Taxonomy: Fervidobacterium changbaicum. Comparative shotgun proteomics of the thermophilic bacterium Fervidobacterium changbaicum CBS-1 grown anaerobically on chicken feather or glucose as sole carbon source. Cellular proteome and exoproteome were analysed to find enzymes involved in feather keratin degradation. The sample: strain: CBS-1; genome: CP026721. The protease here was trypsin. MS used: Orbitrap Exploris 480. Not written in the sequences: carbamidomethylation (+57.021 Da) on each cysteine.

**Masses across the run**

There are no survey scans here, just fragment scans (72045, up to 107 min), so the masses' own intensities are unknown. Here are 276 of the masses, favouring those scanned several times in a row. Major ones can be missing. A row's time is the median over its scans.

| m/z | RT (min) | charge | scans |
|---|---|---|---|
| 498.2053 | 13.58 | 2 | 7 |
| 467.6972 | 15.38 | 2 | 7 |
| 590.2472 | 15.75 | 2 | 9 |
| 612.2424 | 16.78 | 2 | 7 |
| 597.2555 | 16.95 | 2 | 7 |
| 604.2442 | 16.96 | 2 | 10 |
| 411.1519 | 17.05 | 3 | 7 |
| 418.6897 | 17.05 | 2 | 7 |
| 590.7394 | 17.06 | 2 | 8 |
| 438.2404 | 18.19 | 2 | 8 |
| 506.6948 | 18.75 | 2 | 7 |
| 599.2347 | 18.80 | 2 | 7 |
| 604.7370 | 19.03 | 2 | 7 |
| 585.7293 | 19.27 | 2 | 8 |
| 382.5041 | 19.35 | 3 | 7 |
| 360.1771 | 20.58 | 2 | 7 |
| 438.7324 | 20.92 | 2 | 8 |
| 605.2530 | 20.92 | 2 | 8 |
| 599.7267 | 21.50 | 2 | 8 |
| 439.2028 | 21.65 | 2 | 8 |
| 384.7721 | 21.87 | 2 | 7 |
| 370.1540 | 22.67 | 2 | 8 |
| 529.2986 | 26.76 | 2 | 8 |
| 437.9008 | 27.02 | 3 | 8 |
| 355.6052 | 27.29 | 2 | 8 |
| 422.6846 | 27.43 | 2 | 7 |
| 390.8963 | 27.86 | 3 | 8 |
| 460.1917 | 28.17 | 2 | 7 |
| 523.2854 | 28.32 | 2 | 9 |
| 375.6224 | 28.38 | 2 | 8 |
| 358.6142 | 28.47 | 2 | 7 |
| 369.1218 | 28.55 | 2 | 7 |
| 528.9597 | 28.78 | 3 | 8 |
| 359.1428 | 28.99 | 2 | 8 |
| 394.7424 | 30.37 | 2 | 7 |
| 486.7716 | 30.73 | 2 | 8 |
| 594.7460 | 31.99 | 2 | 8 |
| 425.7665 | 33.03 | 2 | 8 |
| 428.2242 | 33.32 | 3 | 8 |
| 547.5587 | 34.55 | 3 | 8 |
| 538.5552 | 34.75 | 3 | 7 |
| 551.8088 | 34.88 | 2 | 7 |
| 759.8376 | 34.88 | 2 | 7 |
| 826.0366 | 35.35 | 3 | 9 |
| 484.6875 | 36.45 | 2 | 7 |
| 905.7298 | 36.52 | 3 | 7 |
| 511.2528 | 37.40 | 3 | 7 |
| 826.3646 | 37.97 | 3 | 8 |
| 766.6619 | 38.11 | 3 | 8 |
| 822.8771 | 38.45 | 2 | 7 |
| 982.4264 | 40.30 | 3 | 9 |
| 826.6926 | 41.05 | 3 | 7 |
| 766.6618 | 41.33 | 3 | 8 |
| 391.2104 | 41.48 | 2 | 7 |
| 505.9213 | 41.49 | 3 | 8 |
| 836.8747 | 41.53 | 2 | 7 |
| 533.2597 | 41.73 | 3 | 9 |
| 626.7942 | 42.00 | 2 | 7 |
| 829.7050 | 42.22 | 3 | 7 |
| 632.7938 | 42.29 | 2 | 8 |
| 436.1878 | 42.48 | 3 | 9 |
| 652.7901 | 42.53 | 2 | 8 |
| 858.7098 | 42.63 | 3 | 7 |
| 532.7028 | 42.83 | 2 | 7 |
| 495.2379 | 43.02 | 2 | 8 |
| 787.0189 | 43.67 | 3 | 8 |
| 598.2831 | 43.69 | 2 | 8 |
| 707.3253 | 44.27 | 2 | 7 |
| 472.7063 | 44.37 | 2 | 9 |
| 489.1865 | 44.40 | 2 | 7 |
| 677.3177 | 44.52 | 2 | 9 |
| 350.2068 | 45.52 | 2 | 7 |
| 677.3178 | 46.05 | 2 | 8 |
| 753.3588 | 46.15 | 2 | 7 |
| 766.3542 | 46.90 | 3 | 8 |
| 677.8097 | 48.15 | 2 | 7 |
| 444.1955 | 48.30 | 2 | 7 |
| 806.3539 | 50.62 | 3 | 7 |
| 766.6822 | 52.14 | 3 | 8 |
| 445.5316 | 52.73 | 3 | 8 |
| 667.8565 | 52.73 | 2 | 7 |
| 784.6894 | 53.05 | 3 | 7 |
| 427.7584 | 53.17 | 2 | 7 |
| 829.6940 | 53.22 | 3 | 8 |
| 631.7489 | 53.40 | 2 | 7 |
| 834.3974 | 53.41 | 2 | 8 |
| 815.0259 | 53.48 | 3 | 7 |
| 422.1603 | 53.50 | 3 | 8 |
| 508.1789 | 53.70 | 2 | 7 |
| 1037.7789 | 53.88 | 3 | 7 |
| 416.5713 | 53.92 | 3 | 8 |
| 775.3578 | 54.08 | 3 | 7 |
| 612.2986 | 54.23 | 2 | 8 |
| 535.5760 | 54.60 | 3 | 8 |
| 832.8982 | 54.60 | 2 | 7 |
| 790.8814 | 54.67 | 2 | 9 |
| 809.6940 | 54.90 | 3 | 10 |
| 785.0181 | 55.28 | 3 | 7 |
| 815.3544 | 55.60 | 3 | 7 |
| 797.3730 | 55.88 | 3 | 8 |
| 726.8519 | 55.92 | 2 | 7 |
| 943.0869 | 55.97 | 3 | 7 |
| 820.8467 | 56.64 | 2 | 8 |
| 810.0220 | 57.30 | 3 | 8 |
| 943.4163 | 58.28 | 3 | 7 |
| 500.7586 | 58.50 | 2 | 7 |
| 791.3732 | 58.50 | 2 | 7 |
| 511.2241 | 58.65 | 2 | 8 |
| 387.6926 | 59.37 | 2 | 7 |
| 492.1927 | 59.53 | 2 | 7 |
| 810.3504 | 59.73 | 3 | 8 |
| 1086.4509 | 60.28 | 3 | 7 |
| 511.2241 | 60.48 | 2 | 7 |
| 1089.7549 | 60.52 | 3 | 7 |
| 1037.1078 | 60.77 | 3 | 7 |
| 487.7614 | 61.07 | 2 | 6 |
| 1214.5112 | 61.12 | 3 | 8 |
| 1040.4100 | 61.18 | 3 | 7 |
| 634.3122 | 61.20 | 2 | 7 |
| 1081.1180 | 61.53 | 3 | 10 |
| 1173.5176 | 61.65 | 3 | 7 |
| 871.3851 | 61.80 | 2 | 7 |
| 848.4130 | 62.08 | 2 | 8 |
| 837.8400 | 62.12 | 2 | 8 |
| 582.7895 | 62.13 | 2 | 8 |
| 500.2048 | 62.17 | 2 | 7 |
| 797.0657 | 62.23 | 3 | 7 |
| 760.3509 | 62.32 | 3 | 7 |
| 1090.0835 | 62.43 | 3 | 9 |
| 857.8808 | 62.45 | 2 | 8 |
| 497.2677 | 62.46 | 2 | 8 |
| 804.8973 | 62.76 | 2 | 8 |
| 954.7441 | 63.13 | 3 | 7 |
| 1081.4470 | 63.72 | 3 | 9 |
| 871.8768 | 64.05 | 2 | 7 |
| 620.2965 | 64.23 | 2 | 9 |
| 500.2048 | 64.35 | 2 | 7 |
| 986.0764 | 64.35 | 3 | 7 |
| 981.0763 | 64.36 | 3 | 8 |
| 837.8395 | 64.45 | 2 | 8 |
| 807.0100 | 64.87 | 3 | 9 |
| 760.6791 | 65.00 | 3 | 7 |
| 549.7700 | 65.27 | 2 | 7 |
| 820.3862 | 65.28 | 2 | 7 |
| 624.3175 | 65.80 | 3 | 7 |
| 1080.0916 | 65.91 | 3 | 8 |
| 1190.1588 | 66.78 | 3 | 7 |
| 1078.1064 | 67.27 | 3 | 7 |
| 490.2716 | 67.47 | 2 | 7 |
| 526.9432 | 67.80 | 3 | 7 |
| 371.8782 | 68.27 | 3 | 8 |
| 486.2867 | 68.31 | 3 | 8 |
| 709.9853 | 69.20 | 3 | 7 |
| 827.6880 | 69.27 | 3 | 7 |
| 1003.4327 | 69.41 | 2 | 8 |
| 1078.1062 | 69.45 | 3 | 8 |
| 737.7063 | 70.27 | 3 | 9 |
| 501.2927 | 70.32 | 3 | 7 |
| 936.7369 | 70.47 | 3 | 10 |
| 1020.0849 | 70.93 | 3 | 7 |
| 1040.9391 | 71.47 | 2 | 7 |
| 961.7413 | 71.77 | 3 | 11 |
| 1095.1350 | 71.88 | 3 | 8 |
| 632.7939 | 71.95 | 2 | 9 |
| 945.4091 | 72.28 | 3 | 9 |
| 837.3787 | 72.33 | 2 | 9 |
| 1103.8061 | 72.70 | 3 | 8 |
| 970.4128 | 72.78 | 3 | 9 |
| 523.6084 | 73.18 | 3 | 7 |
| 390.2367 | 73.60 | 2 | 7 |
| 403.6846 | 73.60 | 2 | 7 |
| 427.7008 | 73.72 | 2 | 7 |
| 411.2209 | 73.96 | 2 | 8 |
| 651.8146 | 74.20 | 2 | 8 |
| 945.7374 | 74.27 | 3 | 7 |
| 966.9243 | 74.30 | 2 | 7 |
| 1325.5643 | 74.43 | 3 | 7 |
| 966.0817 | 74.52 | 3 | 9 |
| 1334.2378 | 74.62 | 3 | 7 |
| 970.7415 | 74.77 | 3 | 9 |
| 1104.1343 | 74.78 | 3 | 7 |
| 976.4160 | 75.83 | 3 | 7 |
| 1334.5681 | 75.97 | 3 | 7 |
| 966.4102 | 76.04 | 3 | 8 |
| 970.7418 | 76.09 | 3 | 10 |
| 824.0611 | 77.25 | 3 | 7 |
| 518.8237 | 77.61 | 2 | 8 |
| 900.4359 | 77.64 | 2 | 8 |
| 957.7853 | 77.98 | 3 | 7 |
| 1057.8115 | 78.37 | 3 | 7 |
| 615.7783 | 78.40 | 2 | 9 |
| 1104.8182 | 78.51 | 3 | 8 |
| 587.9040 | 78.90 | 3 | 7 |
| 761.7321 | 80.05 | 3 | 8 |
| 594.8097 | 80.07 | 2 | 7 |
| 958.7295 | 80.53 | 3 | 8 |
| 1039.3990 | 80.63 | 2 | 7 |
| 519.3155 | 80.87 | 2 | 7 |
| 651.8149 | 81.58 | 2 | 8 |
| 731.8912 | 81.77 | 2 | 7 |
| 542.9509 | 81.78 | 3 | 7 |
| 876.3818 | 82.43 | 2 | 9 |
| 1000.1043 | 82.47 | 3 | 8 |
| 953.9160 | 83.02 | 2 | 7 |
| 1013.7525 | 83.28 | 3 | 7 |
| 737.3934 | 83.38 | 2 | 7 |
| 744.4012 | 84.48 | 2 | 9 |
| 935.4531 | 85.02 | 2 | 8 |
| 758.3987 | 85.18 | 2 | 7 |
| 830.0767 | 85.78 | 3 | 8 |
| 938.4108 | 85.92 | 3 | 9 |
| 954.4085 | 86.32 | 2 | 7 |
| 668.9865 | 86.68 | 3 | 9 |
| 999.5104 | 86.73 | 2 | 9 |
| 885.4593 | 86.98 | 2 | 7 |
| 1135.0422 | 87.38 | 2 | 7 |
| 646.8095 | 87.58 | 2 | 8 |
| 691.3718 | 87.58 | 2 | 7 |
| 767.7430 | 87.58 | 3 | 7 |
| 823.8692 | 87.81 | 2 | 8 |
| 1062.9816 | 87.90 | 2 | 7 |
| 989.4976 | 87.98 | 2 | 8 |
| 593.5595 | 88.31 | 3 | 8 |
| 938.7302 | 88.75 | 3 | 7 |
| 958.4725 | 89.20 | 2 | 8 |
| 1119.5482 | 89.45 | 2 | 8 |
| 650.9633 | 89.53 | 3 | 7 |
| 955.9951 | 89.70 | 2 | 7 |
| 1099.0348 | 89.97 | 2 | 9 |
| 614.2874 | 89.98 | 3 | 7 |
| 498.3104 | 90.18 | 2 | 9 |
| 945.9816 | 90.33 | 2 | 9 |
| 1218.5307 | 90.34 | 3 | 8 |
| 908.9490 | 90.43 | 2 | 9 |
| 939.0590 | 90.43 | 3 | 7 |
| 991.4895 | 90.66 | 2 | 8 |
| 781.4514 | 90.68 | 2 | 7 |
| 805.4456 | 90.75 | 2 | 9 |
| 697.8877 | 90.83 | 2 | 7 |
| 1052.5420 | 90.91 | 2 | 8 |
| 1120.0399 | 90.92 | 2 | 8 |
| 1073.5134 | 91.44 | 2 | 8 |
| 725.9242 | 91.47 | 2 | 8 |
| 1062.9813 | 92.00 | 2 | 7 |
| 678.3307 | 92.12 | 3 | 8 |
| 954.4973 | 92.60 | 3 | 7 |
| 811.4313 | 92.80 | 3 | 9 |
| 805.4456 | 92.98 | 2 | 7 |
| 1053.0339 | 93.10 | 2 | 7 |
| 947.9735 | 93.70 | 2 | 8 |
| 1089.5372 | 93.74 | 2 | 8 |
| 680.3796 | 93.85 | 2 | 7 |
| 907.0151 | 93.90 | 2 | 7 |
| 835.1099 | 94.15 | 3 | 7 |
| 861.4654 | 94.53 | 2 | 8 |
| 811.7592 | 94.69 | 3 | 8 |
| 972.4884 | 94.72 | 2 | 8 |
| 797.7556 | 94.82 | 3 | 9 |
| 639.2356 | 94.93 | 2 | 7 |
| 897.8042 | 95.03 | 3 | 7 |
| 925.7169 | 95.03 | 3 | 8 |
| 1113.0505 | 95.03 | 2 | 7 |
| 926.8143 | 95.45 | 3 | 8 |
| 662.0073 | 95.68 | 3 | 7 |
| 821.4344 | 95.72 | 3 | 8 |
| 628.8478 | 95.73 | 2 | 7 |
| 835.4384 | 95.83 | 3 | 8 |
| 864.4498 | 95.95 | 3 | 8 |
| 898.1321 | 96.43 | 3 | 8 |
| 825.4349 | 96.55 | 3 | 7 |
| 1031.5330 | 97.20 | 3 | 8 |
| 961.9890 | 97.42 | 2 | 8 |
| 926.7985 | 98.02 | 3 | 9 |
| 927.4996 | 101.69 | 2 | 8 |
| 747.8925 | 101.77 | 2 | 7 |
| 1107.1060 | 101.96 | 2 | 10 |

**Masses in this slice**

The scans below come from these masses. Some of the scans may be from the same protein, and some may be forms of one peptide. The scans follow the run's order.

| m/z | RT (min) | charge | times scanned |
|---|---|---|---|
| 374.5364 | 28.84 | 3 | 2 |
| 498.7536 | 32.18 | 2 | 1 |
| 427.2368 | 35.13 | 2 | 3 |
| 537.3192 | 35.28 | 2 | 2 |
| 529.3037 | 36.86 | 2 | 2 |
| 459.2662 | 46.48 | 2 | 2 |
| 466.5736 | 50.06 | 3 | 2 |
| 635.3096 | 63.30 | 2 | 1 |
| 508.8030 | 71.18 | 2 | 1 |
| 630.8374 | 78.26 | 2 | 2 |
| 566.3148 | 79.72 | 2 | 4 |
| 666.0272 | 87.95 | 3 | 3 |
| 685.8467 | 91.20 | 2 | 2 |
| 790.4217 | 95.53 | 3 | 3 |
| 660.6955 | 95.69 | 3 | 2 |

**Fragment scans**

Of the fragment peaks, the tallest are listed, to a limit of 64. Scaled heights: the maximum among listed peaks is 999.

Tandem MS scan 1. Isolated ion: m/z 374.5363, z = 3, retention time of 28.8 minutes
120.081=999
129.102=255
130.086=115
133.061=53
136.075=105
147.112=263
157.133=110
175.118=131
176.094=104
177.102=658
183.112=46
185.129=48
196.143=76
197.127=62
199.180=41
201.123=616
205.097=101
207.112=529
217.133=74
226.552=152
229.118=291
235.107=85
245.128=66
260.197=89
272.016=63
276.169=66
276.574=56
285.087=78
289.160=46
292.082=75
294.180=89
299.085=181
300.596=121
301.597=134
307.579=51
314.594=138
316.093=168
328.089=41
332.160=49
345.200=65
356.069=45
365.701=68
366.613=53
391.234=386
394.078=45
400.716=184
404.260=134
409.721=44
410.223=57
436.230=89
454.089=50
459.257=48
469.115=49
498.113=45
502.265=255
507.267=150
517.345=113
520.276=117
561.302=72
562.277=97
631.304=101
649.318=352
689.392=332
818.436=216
Explained peaks:
immonium F: 120.081
y1-H2O: 129.102
y1-NH3: 130.086
y1: 147.112
a2: 177.102
b2: 205.097
a3: 276.169
y6++: 345.200
y7-H2O++: 400.716
y3: 404.260
y7++: 409.721
y8++: 459.257
y4: 517.345
parent++: 561.302
y6: 689.392
y7: 818.436
Rank 1: GFVEGDITRK, near certain
Source protein: LysM peptidoglycan-binding domain-containing protein (CBS1_02480, A0ABX5QQW4)

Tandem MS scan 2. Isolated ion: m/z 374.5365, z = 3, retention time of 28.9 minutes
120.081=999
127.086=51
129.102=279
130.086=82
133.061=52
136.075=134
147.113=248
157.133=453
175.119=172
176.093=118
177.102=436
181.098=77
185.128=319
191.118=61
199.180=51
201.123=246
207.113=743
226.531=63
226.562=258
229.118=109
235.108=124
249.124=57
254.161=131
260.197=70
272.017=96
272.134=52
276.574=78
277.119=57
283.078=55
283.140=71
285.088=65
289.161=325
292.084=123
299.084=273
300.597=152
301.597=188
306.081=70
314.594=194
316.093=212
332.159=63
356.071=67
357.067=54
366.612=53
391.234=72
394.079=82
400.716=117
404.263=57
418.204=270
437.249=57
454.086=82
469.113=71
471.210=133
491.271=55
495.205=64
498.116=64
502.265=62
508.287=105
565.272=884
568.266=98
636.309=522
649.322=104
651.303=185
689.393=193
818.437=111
Same precursor as scan 1 and at about the same time. Recurring here: scan 1's y1, y3, y6 and y7.
Explained peaks:
immonium F: 120.081
y1-H2O: 129.102
y1-NH3: 130.086
y1: 147.113
a2: 177.102
y7-H2O++: 400.716
y3: 404.263
y6: 689.393
y7: 818.437
Rank 1: GFVEGDITRK, toss-up
Source protein: LysM peptidoglycan-binding domain-containing protein (CBS1_02480, A0ABX5QQW4), if the peptide is right

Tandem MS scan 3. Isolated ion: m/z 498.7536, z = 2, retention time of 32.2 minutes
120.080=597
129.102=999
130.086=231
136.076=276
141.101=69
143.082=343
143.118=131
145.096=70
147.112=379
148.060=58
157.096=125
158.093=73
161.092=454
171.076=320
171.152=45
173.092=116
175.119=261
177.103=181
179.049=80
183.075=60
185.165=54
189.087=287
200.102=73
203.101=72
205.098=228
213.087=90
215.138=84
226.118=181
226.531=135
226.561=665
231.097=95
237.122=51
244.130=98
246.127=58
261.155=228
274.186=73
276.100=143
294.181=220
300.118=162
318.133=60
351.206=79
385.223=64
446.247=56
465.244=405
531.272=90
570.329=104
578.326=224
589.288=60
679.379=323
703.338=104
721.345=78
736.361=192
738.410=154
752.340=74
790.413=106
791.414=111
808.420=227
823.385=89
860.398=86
Explained peaks:
immonium F: 120.080
y1-H2O: 129.102
y1-NH3: 130.086
y1: 147.112
a2: 161.092
b2-H2O: 171.076
internal GF-CO: 177.103
b2: 189.087
internal TE-CO: 203.101
internal GF: 205.098
internal TE-H2O: 213.087
internal TI: 215.138
internal TE: 231.097
y2-NH3: 244.130
y2: 261.155
b3-H2O: 300.118
b3: 318.133
y4: 465.244
y5: 578.326
b6: 589.288
y6: 679.379
b7: 736.361
y7-H2O: 790.413
y7: 808.420
Rank 1: STETIGFNK, near certain
Source protein: LysM peptidoglycan-binding domain-containing protein (CBS1_02480, A0ABX5QQW4)

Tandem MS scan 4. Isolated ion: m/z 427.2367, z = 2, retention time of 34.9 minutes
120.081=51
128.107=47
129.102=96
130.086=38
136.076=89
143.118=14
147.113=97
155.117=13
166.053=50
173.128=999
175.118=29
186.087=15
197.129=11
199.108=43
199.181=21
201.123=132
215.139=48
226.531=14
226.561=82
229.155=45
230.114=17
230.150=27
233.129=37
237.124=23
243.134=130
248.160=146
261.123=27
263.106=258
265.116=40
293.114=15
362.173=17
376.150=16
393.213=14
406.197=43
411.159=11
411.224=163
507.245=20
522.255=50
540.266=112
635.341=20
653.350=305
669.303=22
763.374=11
Explained peaks:
y1-H2O: 129.102
y1-NH3: 130.086
immonium Y: 136.076
y1: 147.113
a2: 173.128
b2: 201.123
internal IE-CO: 215.139
y2-H2O: 230.150
internal YT-CO: 237.124
internal IE: 243.134
y2: 248.160
internal YT: 265.116
internal EY: 293.114
y3-H2O: 393.213
internal IEY: 406.197
y3: 411.224
internal IEYT: 507.245
y4-H2O: 522.255
y4: 540.266
y5-H2O: 635.341
y5: 653.350
Rank 1: SIIEYTK, very likely
Source protein: LysM peptidoglycan-binding domain-containing protein (CBS1_02480, A0ABX5QQW4)

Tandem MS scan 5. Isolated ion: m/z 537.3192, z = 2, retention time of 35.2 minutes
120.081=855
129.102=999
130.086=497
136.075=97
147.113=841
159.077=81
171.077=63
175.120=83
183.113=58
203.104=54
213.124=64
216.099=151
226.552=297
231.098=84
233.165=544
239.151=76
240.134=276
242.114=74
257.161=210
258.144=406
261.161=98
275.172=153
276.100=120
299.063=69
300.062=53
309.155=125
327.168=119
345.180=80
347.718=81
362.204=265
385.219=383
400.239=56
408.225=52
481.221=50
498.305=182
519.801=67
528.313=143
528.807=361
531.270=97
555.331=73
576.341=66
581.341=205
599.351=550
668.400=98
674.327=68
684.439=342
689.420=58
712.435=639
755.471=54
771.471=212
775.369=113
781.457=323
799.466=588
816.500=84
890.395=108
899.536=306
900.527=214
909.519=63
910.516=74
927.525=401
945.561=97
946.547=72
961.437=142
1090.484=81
Explained peaks:
y1-H2O: 129.102
y1-NH3: 130.086
y1: 147.113
internal SQ: 216.099
y2-H2O: 257.161
y2-NH3: 258.144
y2: 275.172
y3-NH3: 345.180
b6-H2O++: 347.718
y3: 362.204
b3: 385.219
b7++: 400.239
b4: 498.305
parent-H2O++: 528.313
parent-NH3++: 528.807
y5: 576.341
b5-H2O: 581.341
b5: 599.351
a6: 684.439
y6: 689.420
b6: 712.435
a7: 771.471
b7-H2O: 781.457
b7: 799.466
a8: 899.536
b8-H2O: 909.519
b8: 927.525
Rank 1: RIDITLSQK, near certain
Source protein: LysM peptidoglycan-binding domain-containing protein (CBS1_02480, A0ABX5QQW4)

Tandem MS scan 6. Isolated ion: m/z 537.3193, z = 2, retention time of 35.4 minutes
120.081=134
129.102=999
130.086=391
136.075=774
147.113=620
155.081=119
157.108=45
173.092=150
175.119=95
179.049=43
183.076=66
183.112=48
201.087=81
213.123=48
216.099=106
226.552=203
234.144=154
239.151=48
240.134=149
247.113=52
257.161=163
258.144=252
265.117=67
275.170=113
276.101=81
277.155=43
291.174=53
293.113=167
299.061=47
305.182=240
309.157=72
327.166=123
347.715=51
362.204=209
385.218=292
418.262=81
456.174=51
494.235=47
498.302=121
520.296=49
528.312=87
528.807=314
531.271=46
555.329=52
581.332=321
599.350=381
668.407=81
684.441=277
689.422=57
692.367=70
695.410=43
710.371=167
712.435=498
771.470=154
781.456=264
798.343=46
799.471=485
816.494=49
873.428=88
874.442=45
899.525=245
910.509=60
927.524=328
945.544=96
Same precursor as scan 5 and at about the same time. Shared peaks include scan 5's b5, b6, b7, b8, y1, y2, y3 and y6.
Explained peaks:
y1-H2O: 129.102
y1-NH3: 130.086
y1: 147.113
internal SQ: 216.099
y2-H2O: 257.161
y2-NH3: 258.144
y2: 275.170
b5-H2O++: 291.174
b6-H2O++: 347.715
y3: 362.204
b3: 385.218
b4: 498.302
parent-H2O++: 528.312
parent-NH3++: 528.807
b5: 599.350
a6: 684.441
y6: 689.422
b6-NH3: 695.410
b6: 712.435
a7: 771.470
b7-H2O: 781.456
b7: 799.471
y8-H2O: 899.525
b8: 927.524
Rank 1: RIDITLSQK, near certain
Source protein: LysM peptidoglycan-binding domain-containing protein (CBS1_02480, A0ABX5QQW4)

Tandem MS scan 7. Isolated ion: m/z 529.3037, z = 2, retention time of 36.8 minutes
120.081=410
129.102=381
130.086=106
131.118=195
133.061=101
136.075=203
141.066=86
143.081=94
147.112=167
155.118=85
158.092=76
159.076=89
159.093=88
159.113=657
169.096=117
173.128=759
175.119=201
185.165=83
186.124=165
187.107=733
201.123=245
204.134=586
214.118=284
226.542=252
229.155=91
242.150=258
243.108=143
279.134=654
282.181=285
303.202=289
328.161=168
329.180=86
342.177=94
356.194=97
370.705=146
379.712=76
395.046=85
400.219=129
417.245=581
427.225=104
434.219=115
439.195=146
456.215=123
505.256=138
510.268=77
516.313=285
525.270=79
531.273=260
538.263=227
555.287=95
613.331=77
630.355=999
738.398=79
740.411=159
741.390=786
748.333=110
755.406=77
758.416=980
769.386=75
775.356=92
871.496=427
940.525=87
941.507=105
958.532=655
Explained peaks:
y1-H2O: 129.102
y1-NH3: 130.086
y1: 147.112
a2: 159.113
b2-H2O: 169.096
internal SI-CO: 173.128
y2-H2O: 186.124
b2: 187.107
internal SI: 201.123
y2: 204.134
internal NV: 214.118
internal IQ: 242.150
internal QN: 243.108
b3-H2O: 282.181
y3: 303.202
internal NVN: 328.161
internal SIQ: 329.180
internal QNV: 342.177
internal IQN: 356.194
y7++: 379.712
y4-NH3: 400.219
y4: 417.245
y5: 516.313
b5-NH3: 525.270
y6-NH3: 613.331
y6: 630.355
y7-NH3: 741.390
b7: 755.406
y7: 758.416
y8: 871.496
y9-H2O: 940.525
y9-NH3: 941.507
y9: 958.532
Rank 1: VSIQNVNVGK, near certain
Source protein: LysM peptidoglycan-binding domain-containing protein (CBS1_02480, A0ABX5QQW4)

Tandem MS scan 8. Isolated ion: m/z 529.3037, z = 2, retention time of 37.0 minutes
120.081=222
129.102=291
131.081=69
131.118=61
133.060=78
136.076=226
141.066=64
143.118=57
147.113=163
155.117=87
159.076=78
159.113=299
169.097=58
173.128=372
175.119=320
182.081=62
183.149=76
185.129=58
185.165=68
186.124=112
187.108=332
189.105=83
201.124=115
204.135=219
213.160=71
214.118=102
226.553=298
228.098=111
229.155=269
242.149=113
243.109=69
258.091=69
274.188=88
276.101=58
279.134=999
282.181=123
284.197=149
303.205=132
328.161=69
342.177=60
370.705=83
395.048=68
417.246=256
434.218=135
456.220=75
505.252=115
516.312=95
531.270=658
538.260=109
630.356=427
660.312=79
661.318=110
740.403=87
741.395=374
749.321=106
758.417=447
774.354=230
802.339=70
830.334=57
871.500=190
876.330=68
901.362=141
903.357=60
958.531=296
The same precursor as scan 7 and at about the same time. Shared peaks include that scan's y2, y3, y4, y5, y6, y7, y8 and y9.
Explained peaks:
y1-H2O: 129.102
y1: 147.113
a2: 159.113
b2-H2O: 169.097
y2-H2O: 186.124
b2: 187.108
y2: 204.135
b3-H2O: 282.181
y3: 303.205
internal NVN: 328.161
internal QNV: 342.177
y4: 417.246
internal QNVN: 456.220
y5: 516.312
y6: 630.356
y7-NH3: 741.395
y7: 758.417
y8: 871.500
y9: 958.531
Rank 1: VSIQNVNVGK, near certain
Source protein: LysM peptidoglycan-binding domain-containing protein (CBS1_02480, A0ABX5QQW4)

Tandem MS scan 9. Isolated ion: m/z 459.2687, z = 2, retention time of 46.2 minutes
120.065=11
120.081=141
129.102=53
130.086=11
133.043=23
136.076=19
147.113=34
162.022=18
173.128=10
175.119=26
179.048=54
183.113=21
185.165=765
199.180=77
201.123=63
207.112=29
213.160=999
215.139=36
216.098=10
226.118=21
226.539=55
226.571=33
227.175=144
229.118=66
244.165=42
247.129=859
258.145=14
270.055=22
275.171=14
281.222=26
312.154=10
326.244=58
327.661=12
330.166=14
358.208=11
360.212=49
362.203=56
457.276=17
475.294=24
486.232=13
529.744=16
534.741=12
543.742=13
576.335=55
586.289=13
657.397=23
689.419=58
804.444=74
Against scan 5, the neutral mass is about 156.10 Da lighter. Shared peaks include that scan's y1, y2, y3, y5 and y6. Moved by the same mass: that scan's b3 to 229.118 (b2 here).
Explained peaks:
y1-H2O: 129.102
y1-NH3: 130.086
y1: 147.113
a2: 201.123
b2: 229.118
y2-NH3: 258.145
y2: 275.171
y3: 362.203
y4-H2O: 457.276
y5: 576.335
y6: 689.419
y7: 804.444
Rank 1: IDITLSQK, very likely
Source protein: LysM peptidoglycan-binding domain-containing protein (CBS1_02480, A0ABX5QQW4)

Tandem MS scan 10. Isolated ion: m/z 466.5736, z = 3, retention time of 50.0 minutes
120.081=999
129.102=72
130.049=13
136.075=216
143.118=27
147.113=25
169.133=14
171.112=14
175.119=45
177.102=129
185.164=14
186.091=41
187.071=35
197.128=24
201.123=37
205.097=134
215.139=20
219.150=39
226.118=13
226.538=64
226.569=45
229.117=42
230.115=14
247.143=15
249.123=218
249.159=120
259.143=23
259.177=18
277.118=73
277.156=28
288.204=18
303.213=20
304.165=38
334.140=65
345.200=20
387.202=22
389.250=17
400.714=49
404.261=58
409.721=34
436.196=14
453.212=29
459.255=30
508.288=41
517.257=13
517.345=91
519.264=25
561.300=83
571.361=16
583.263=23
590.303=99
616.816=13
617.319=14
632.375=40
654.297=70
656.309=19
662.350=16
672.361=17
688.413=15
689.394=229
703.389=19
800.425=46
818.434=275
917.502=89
Against scan 1, this peptide measures about 276.11 Da heavier. Recurring here: that scan's y1, y3, y4, y6, y6++, y7, y7++ and y8++.
Explained peaks:
immonium F: 120.081
y1-H2O: 129.102
y1: 147.113
internal GF-CO: 177.102
internal EG: 187.071
internal IT-H2O: 197.128
internal VE-CO: 201.123
internal GF: 205.097
internal IT: 215.139
internal FV-CO: 219.150
internal VE: 229.117
internal FV: 247.143
a2: 249.123
y4++: 259.177
b2: 277.118
y2: 303.213
internal GFV: 304.165
b3: 334.140
y6++: 345.200
y7-H2O++: 400.714
y3: 404.261
y7++: 409.721
y8++: 459.255
y4: 517.345
y10++: 561.300
y11-H2O++: 616.816
y11-H2O++ isotope: 617.319
y5: 632.375
y6-NH3: 672.361
y6: 689.394
y7-H2O: 800.425
y7: 818.434
y8: 917.502
Rank 1: FEGFVEGDITRK, near certain
Source protein: LysM peptidoglycan-binding domain-containing protein (CBS1_02480, A0ABX5QQW4)

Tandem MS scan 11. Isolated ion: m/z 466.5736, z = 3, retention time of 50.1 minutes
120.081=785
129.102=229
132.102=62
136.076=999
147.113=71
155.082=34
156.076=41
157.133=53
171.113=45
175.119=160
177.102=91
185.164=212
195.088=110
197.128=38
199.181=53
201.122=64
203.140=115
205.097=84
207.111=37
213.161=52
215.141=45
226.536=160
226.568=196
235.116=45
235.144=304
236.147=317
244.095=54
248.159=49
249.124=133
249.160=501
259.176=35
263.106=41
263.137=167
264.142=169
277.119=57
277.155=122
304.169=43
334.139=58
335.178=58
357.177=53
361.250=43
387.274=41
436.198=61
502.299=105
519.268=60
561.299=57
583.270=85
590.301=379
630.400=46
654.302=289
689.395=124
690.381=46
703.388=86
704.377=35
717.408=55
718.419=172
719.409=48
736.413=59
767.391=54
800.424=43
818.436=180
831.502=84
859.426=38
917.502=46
The same precursor as scan 10 and at about the same time. Shared peaks include that scan's b2, b3, y1, y4++, y6, y7, y8 and y10++.
Explained peaks:
immonium F: 120.081
y1-H2O: 129.102
y1: 147.113
a2: 249.124
y4++: 259.176
b2: 277.119
b3: 334.139
y10++: 561.299
y6: 689.395
y7-H2O: 800.424
y7: 818.436
y8: 917.502
Rank 1: FEGFVEGDITRK, very likely
Source protein: LysM peptidoglycan-binding domain-containing protein (CBS1_02480, A0ABX5QQW4)

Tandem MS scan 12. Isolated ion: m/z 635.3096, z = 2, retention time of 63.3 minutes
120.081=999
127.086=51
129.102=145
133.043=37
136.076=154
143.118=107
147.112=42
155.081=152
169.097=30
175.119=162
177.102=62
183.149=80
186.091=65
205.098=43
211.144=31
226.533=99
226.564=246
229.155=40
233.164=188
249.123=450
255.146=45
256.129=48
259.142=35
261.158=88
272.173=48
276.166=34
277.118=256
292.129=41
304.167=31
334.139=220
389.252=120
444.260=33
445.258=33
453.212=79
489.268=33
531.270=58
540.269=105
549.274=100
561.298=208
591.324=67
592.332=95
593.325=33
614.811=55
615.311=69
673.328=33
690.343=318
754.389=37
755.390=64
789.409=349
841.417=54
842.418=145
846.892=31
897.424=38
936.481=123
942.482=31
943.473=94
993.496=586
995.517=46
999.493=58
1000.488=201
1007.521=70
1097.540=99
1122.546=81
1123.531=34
Compared with scan 10, this peptide measures about 128.09 Da lighter. The peaks in common include that scan's b2 and b3. Shifted by that mass: that scan's y2 to 175.119 (y1 here), y3 to 276.166 (y2 here), y4 to 389.252 (y3 here), y6 to 561.298 (y5 here), y7 to 690.343 (y6 here).
Explained peaks:
immonium F: 120.081
y1: 175.119
internal GF-CO: 177.102
internal GF: 205.098
a2: 249.123
y2-NH3: 259.142
y2: 276.166
b2: 277.118
internal GFV: 304.167
b3: 334.139
y3: 389.252
y5: 561.298
y6: 690.343
y7: 789.409
y8: 936.481
y9: 993.496
y10: 1122.546
Rank 1: FEGFVEGDITR, near certain
Source protein: LysM peptidoglycan-binding domain-containing protein (CBS1_02480, A0ABX5QQW4)

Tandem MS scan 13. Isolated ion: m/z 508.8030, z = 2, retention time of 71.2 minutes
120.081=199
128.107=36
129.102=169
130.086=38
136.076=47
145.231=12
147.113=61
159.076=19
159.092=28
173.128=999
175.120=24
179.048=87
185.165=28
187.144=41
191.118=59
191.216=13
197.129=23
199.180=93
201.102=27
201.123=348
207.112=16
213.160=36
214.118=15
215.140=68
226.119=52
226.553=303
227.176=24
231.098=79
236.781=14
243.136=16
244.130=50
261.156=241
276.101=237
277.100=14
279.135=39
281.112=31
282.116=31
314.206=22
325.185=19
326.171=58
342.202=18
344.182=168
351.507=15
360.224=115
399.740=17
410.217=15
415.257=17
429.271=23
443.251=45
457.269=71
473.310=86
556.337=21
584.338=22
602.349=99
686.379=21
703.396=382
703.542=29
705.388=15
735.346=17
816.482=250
Explained peaks:
y1-H2O: 129.102
y1-NH3: 130.086
y1: 147.113
a2: 173.128
internal LV-CO: 185.165
internal IT-CO: 187.144
internal IT-H2O: 197.129
internal LI-CO: 199.180
b2: 201.123
internal LV: 213.160
internal VN: 214.118
internal IT: 215.140
internal LI: 227.176
internal TE: 231.098
y2-NH3: 244.130
y2: 261.156
b3: 314.206
internal ITE-H2O: 326.171
internal ELV: 342.202
internal ITE: 344.182
y3: 360.224
y7-H2O++: 399.740
b4: 415.257
internal TELV: 443.251
internal LITE: 457.269
y4: 473.310
y5-H2O: 584.338
y5: 602.349
y6-NH3: 686.379
y6: 703.396
y7: 816.482
Rank 1: SLITELVNK, near certain
Source protein: LysM peptidoglycan-binding domain-containing protein (CBS1_02480, A0ABX5QQW4)

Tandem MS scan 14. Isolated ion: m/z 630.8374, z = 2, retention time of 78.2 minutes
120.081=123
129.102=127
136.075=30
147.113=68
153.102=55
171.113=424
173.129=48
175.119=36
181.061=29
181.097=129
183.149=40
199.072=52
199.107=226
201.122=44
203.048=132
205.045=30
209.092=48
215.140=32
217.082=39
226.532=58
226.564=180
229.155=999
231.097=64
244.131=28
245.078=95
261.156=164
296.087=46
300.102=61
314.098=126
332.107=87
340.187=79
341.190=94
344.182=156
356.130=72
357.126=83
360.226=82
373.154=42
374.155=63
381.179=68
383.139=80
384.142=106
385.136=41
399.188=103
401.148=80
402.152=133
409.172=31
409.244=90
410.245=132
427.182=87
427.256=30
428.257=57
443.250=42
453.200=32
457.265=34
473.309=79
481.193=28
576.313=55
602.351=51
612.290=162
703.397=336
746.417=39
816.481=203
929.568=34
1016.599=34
Against scan 13, the neutral mass is about 244.07 Da heavier. The peaks in common include scan 13's y1, y2, y3, y4, y5, y6 and y7.
Explained peaks:
y1-H2O: 129.102
y1: 147.113
a2: 217.082
y2-NH3: 244.131
b2: 245.078
y2: 261.156
b3-H2O: 314.098
b3: 332.107
internal ITE: 344.182
y3: 360.226
b4-H2O: 427.182
internal TELV: 443.250
internal LITE: 457.265
y4: 473.309
y5: 602.351
y6: 703.397
y7: 816.481
y8: 929.568
y9: 1016.599
Rank 1: EDSLITELVNK, near certain
Source protein: LysM peptidoglycan-binding domain-containing protein (CBS1_02480, A0ABX5QQW4)

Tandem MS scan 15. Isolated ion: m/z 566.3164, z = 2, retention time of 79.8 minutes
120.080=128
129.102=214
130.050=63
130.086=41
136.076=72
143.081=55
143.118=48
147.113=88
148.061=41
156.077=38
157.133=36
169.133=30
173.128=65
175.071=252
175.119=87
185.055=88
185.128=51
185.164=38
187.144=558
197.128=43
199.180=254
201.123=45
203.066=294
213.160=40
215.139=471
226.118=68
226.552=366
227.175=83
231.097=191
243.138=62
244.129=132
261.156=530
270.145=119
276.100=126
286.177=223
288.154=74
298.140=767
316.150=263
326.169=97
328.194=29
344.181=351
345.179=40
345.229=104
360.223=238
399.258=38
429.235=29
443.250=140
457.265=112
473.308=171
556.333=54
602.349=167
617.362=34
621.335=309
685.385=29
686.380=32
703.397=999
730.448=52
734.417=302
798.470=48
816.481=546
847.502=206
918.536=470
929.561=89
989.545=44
Relative to scan 13, the neutral mass is about 115.03 Da heavier. Shared peaks include that scan's y1, y2, y3, y4, y5, y6 and y7. Moved by the same mass: that scan's b2 to 316.150 (b3 here), b3 to 429.235 (b4 here).
Explained peaks:
y1-H2O: 129.102
y1-NH3: 130.086
y1: 147.113
internal SL-CO: 173.128
a2: 175.071
b2-H2O: 185.055
internal LV-CO: 185.164
internal IT-CO: 187.144
internal IT-H2O: 197.128
internal LI-CO: 199.180
internal SL: 201.123
b2: 203.066
internal LV: 213.160
internal IT: 215.139
internal LI: 227.175
internal TE: 231.097
y2-NH3: 244.129
y2: 261.156
a3: 288.154
b3-H2O: 298.140
b3: 316.150
internal ITE-H2O: 326.169
internal ITE: 344.181
y3: 360.223
b4: 429.235
internal TELV: 443.250
internal LITE: 457.265
y4: 473.308
y5: 602.349
y6-H2O: 685.385
y6: 703.397
y7-H2O: 798.470
y7: 816.481
y8: 929.561
Rank 1: DSLITELVNK, near certain
Source protein: LysM peptidoglycan-binding domain-containing protein (CBS1_02480, A0ABX5QQW4)

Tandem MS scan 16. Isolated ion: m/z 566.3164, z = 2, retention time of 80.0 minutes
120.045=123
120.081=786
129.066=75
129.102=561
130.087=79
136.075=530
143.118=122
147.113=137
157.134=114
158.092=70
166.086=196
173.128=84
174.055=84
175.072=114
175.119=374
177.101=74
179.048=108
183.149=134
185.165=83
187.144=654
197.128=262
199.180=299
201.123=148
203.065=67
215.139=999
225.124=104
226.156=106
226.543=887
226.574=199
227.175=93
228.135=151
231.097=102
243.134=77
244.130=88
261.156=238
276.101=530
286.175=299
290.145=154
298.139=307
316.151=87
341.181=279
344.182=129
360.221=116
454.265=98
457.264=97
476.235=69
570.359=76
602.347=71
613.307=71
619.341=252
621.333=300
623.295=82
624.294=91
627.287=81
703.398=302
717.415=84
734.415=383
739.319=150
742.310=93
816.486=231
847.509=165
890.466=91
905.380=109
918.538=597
The same precursor as scan 15 and at about the same time. Recurring here: that scan's b2, b3, y1, y2, y3, y5, y6 and y7.
Explained peaks:
y1-H2O: 129.102
y1-NH3: 130.087
y1: 147.113
a2: 175.072
b2: 203.065
y2-NH3: 244.130
y2: 261.156
b3-H2O: 298.139
b3: 316.151
y3: 360.221
y5: 602.347
y6: 703.398
y7: 816.486
Rank 1: DSLITELVNK, very likely
Source protein: LysM peptidoglycan-binding domain-containing protein (CBS1_02480, A0ABX5QQW4)

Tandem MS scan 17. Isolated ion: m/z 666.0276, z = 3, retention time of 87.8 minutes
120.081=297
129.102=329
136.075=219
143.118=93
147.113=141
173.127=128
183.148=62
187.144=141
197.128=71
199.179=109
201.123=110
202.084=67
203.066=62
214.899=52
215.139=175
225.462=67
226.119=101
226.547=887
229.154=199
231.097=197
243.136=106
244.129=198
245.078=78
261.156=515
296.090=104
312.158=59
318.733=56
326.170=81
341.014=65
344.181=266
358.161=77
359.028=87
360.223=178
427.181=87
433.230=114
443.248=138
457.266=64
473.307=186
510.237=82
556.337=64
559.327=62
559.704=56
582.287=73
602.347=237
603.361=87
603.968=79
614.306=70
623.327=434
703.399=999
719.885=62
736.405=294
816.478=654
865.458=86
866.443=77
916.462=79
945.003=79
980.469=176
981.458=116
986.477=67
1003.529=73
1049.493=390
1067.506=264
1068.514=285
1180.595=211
Against scan 14, this peptide measures about 735.40 Da heavier. Recurring here: that scan's y1, y2, y3, y4, y5, y6 and y7. Shifted by that mass: that scan's b2 to 980.469 (b8 here), b3 to 1067.506 (b9 here).
Explained peaks:
y1-H2O: 129.102
immonium Y: 136.075
y1: 147.113
internal SL-CO: 173.127
internal IT-CO: 187.144
internal IT-H2O: 197.128
internal SL: 201.123
internal DS: 203.066
internal IT: 215.139
internal TE: 231.097
internal LE: 243.136
y2-NH3: 244.129
internal ED: 245.078
y2: 261.156
internal ITE-H2O: 326.170
internal ITE: 344.181
internal LED: 358.161
y3: 360.223
b7++: 433.230
internal TELV: 443.248
internal LITE: 457.266
y4: 473.307
b4: 510.237
b5-CH4SO: 559.327
b10-NH3++: 582.287
y5: 602.347
b5: 623.327
y6: 703.399
b6: 736.405
y7: 816.478
b7: 865.458
b8: 980.469
b9-H2O: 1049.493
b9: 1067.506
b9 isotope: 1068.514
b10: 1180.595
Rank 1: KYM(+15.99)AILEDSLITELVNK, near certain
Source protein: LysM peptidoglycan-binding domain-containing protein (CBS1_02480, A0ABX5QQW4)

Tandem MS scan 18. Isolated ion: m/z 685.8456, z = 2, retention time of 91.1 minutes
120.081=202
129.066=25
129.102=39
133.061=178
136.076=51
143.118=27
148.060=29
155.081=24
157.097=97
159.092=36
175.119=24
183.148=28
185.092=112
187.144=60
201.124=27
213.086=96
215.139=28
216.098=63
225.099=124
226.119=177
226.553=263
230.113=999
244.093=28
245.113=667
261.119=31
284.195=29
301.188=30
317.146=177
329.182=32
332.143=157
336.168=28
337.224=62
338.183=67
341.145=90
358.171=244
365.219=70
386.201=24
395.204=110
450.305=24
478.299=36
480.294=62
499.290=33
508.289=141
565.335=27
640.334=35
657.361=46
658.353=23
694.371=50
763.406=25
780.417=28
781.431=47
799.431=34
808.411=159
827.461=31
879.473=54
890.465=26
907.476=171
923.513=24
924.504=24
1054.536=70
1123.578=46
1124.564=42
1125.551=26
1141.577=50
Explained peaks:
immonium F: 120.081
y1: 133.061
internal SP-CO: 157.097
immonium W: 159.092
internal SP: 185.092
y2-NH3: 213.086
b2: 225.099
y2: 230.113
internal IGI: 284.195
y3: 317.146
b3: 338.183
b4: 395.204
a5: 480.294
b5: 508.289
b6: 694.371
a7: 780.417
b7: 808.411
b8: 907.476
b9: 1054.536
b10-H2O: 1123.578
b10-NH3: 1124.564
b10: 1141.577
Rank 1: SHIGIWNVFSPN, near certain
Source protein: LysM peptidoglycan-binding domain-containing protein (CBS1_02480, A0ABX5QQW4)

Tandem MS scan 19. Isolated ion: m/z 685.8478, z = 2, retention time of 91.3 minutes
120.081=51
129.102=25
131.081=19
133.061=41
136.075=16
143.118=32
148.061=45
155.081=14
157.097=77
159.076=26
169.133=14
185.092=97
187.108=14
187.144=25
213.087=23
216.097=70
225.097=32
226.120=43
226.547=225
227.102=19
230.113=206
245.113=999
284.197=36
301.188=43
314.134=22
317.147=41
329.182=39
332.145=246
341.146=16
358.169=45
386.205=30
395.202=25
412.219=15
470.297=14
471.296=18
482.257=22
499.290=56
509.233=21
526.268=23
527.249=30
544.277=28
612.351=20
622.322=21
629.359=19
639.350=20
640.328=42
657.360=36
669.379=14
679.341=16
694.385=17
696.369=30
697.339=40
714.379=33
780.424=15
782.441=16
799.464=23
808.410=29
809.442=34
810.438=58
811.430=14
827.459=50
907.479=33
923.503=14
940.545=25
Same precursor as scan 18 and at about the same time. The peaks in common include that scan's b2, b4, b7, b8, y1, y2 and y3.
Explained peaks:
immonium F: 120.081
y1: 133.061
y2-NH3: 213.087
b2: 225.097
y2: 230.113
y3: 317.147
b4: 395.202
b7: 808.410
b8: 907.479
Rank 1: SHIGIWNVFSPN, likely
Source protein: LysM peptidoglycan-binding domain-containing protein (CBS1_02480, A0ABX5QQW4), if the peptide is right

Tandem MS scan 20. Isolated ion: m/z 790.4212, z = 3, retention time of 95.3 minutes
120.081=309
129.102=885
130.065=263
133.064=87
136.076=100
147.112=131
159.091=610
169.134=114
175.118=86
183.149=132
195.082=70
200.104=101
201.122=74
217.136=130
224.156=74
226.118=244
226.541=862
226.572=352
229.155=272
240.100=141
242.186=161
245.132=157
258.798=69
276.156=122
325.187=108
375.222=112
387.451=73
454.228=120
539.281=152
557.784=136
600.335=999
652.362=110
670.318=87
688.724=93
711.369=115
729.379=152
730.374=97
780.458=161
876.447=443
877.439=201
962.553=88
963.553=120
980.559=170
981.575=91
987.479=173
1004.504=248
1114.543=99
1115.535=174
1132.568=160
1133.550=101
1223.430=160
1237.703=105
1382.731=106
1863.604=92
Explained peaks:
immonium F: 120.081
y1-H2O: 129.102
y1: 147.112
immonium W: 159.091
internal AQ: 200.104
internal LS: 201.122
internal PQ: 226.118
b2: 242.186
y2: 276.156
internal PQV: 325.187
y3: 375.222
internal EPQV: 454.228
internal PVENV: 539.281
y9-H2O++: 557.784
y5: 600.335
internal PVENVL: 652.362
y6-H2O: 711.369
y6: 729.379
b7: 780.458
y7: 876.447
b9-H2O: 962.553
b9-NH3: 963.553
y8-NH3: 987.479
y8: 1004.504
y9-H2O: 1114.543
y9-NH3: 1115.535
y9: 1132.568
b11: 1237.703
Rank 1: IKPVENVLSWAQQFEPQVEK, near certain
Source protein: LysM peptidoglycan-binding domain-containing protein (CBS1_02480, A0ABX5QQW4)

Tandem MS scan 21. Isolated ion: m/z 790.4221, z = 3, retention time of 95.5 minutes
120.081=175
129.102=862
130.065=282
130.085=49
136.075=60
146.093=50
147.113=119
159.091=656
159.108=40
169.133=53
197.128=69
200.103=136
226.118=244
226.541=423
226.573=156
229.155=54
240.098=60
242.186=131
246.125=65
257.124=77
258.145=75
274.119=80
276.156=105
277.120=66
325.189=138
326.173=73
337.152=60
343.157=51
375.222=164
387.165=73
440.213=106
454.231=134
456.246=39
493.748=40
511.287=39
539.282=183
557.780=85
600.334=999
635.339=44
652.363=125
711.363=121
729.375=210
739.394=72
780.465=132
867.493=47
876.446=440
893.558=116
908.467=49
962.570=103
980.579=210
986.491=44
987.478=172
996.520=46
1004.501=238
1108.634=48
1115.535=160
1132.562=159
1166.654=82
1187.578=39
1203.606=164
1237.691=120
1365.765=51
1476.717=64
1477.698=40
Same precursor as scan 20 and at about the same time. Shared peaks include scan 20's y1, y2, y3, y5, y6, y7, y8 and y9.
Explained peaks:
immonium F: 120.081
y1-H2O: 129.102
y1-NH3: 130.085
y1: 147.113
immonium W: 159.091
internal PV-CO: 169.133
internal PV: 197.128
internal AQ: 200.103
internal PQ: 226.118
b2: 242.186
internal SW-CO: 246.125
internal QQ: 257.124
y2-H2O: 258.145
internal SW: 274.119
y2: 276.156
internal FE: 277.120
internal PQV: 325.189
internal PVE: 326.173
y3: 375.222
internal PVEN: 440.213
internal EPQV: 454.231
internal ENVL: 456.246
y8-H2O++: 493.748
internal PVENV: 539.282
y9-H2O++: 557.780
y5: 600.334
internal PVENVL: 652.363
y6-H2O: 711.363
y6: 729.375
b7: 780.465
y7: 876.446
b8: 893.558
b9-H2O: 962.570
b9: 980.579
y8-H2O: 986.491
y8-NH3: 987.478
y8: 1004.501
y9-NH3: 1115.535
y9: 1132.562
b10: 1166.654
y10: 1203.606
b11: 1237.691
b12: 1365.765
y12: 1476.717
Rank 1: IKPVENVLSWAQQFEPQVEK, near certain
Source protein: LysM peptidoglycan-binding domain-containing protein (CBS1_02480, A0ABX5QQW4)

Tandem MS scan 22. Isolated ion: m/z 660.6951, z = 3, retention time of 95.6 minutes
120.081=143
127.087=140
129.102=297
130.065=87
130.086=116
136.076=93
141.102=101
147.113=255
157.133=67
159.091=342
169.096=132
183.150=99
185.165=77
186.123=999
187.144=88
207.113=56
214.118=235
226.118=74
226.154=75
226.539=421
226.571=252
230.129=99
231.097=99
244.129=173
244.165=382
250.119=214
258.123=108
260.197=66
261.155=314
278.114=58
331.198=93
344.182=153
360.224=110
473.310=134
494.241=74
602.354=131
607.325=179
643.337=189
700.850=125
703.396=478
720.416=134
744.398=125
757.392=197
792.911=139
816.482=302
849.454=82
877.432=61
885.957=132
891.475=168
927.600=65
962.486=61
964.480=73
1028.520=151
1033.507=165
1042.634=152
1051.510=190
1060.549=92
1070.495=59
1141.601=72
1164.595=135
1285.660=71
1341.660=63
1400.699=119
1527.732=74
Compared with scan 17, the neutral mass is about 16.00 Da lighter. Recurring here: scan 17's y1, y2, y3, y4, y5, y6 and y7. Shifted by that mass: that scan's b4 to 494.241, b5 to 607.325, b6 to 720.416, b7 to 849.454, b8 to 964.480.
Explained peaks:
y1-H2O: 129.102
y1-NH3: 130.086
immonium Y: 136.076
y1: 147.113
y2-NH3: 244.129
y2: 261.155
internal ITE: 344.182
y3: 360.224
y4: 473.310
b4: 494.241
y5: 602.354
b5: 607.325
y6: 703.396
b6: 720.416
y7: 816.482
b7: 849.454
b8: 964.480
b9-H2O: 1033.507
b9: 1051.510
b10: 1164.595
Rank 1: KYMAILEDSLITELVNK, near certain
Source protein: LysM peptidoglycan-binding domain-containing protein (CBS1_02480, A0ABX5QQW4)

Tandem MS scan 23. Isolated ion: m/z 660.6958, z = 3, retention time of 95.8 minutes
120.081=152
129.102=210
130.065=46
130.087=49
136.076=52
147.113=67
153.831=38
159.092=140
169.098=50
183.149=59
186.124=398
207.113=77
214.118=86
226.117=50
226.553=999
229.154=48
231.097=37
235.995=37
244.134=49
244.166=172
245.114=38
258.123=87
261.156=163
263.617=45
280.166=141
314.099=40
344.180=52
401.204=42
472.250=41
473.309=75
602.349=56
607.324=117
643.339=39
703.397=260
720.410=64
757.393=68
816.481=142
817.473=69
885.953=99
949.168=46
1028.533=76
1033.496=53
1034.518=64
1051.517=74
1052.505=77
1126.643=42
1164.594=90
The same precursor as scan 22 and at about the same time. Shared peaks include scan 22's b9, b10, y1, y2, y4, y5, y6 and y7.
Explained peaks:
y1-H2O: 129.102
y1-NH3: 130.087
immonium Y: 136.076
y1: 147.113
y2: 261.156
internal ITE: 344.180
y4: 473.309
y5: 602.349
b5: 607.324
y6: 703.397
b6: 720.410
y7: 816.481
b9-H2O: 1033.496
b9: 1051.517
b10: 1164.594
Rank 1: KYMAILEDSLITELVNK, near certain
Source protein: LysM peptidoglycan-binding domain-containing protein (CBS1_02480, A0ABX5QQW4)

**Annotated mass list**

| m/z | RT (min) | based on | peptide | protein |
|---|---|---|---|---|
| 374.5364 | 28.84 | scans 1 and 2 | GFVEGDITRK | LysM peptidoglycan-binding domain-containing protein (A0ABX5QQW4) |
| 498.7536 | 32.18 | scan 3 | STETIGFNK | LysM peptidoglycan-binding domain-containing protein (A0ABX5QQW4) |
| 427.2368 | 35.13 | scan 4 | SIIEYTK | LysM peptidoglycan-binding domain-containing protein (A0ABX5QQW4) |
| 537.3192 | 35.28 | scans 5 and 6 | RIDITLSQK | LysM peptidoglycan-binding domain-containing protein (A0ABX5QQW4) |
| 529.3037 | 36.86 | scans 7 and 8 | VSIQNVNVGK | LysM peptidoglycan-binding domain-containing protein (A0ABX5QQW4) |
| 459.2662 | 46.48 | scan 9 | IDITLSQK | LysM peptidoglycan-binding domain-containing protein (A0ABX5QQW4) |
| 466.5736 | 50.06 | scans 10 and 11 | FEGFVEGDITRK | LysM peptidoglycan-binding domain-containing protein (A0ABX5QQW4) |
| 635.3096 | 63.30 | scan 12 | FEGFVEGDITR | LysM peptidoglycan-binding domain-containing protein (A0ABX5QQW4) |
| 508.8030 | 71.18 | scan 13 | SLITELVNK | LysM peptidoglycan-binding domain-containing protein (A0ABX5QQW4) |
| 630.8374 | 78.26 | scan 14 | EDSLITELVNK | LysM peptidoglycan-binding domain-containing protein (A0ABX5QQW4) |
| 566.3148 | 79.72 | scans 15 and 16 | DSLITELVNK | LysM peptidoglycan-binding domain-containing protein (A0ABX5QQW4) |
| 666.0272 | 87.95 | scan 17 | KYM(+15.99)AILEDSLITELVNK | LysM peptidoglycan-binding domain-containing protein (A0ABX5QQW4) |
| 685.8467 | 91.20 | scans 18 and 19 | SHIGIWNVFSPN | LysM peptidoglycan-binding domain-containing protein (A0ABX5QQW4) |
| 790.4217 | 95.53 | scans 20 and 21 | IKPVENVLSWAQQFEPQVEK | LysM peptidoglycan-binding domain-containing protein (A0ABX5QQW4) |
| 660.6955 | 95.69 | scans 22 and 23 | KYMAILEDSLITELVNK | LysM peptidoglycan-binding domain-containing protein (A0ABX5QQW4) |

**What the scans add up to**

- Scans 1, 3, 4, 5, 6, 7, 8, 9, 10, 11, 12, 13, 14, 15, 16, 17, 18, 20, 21, 22 and 23: 14 peptides of LysM peptidoglycan-binding domain-containing protein (CBS1_02480, A0ABX5QQW4). These scans cover residues 273-281, 290-319 and 328-383 of its 600 residues. Scans 2 and 19 may belong here too.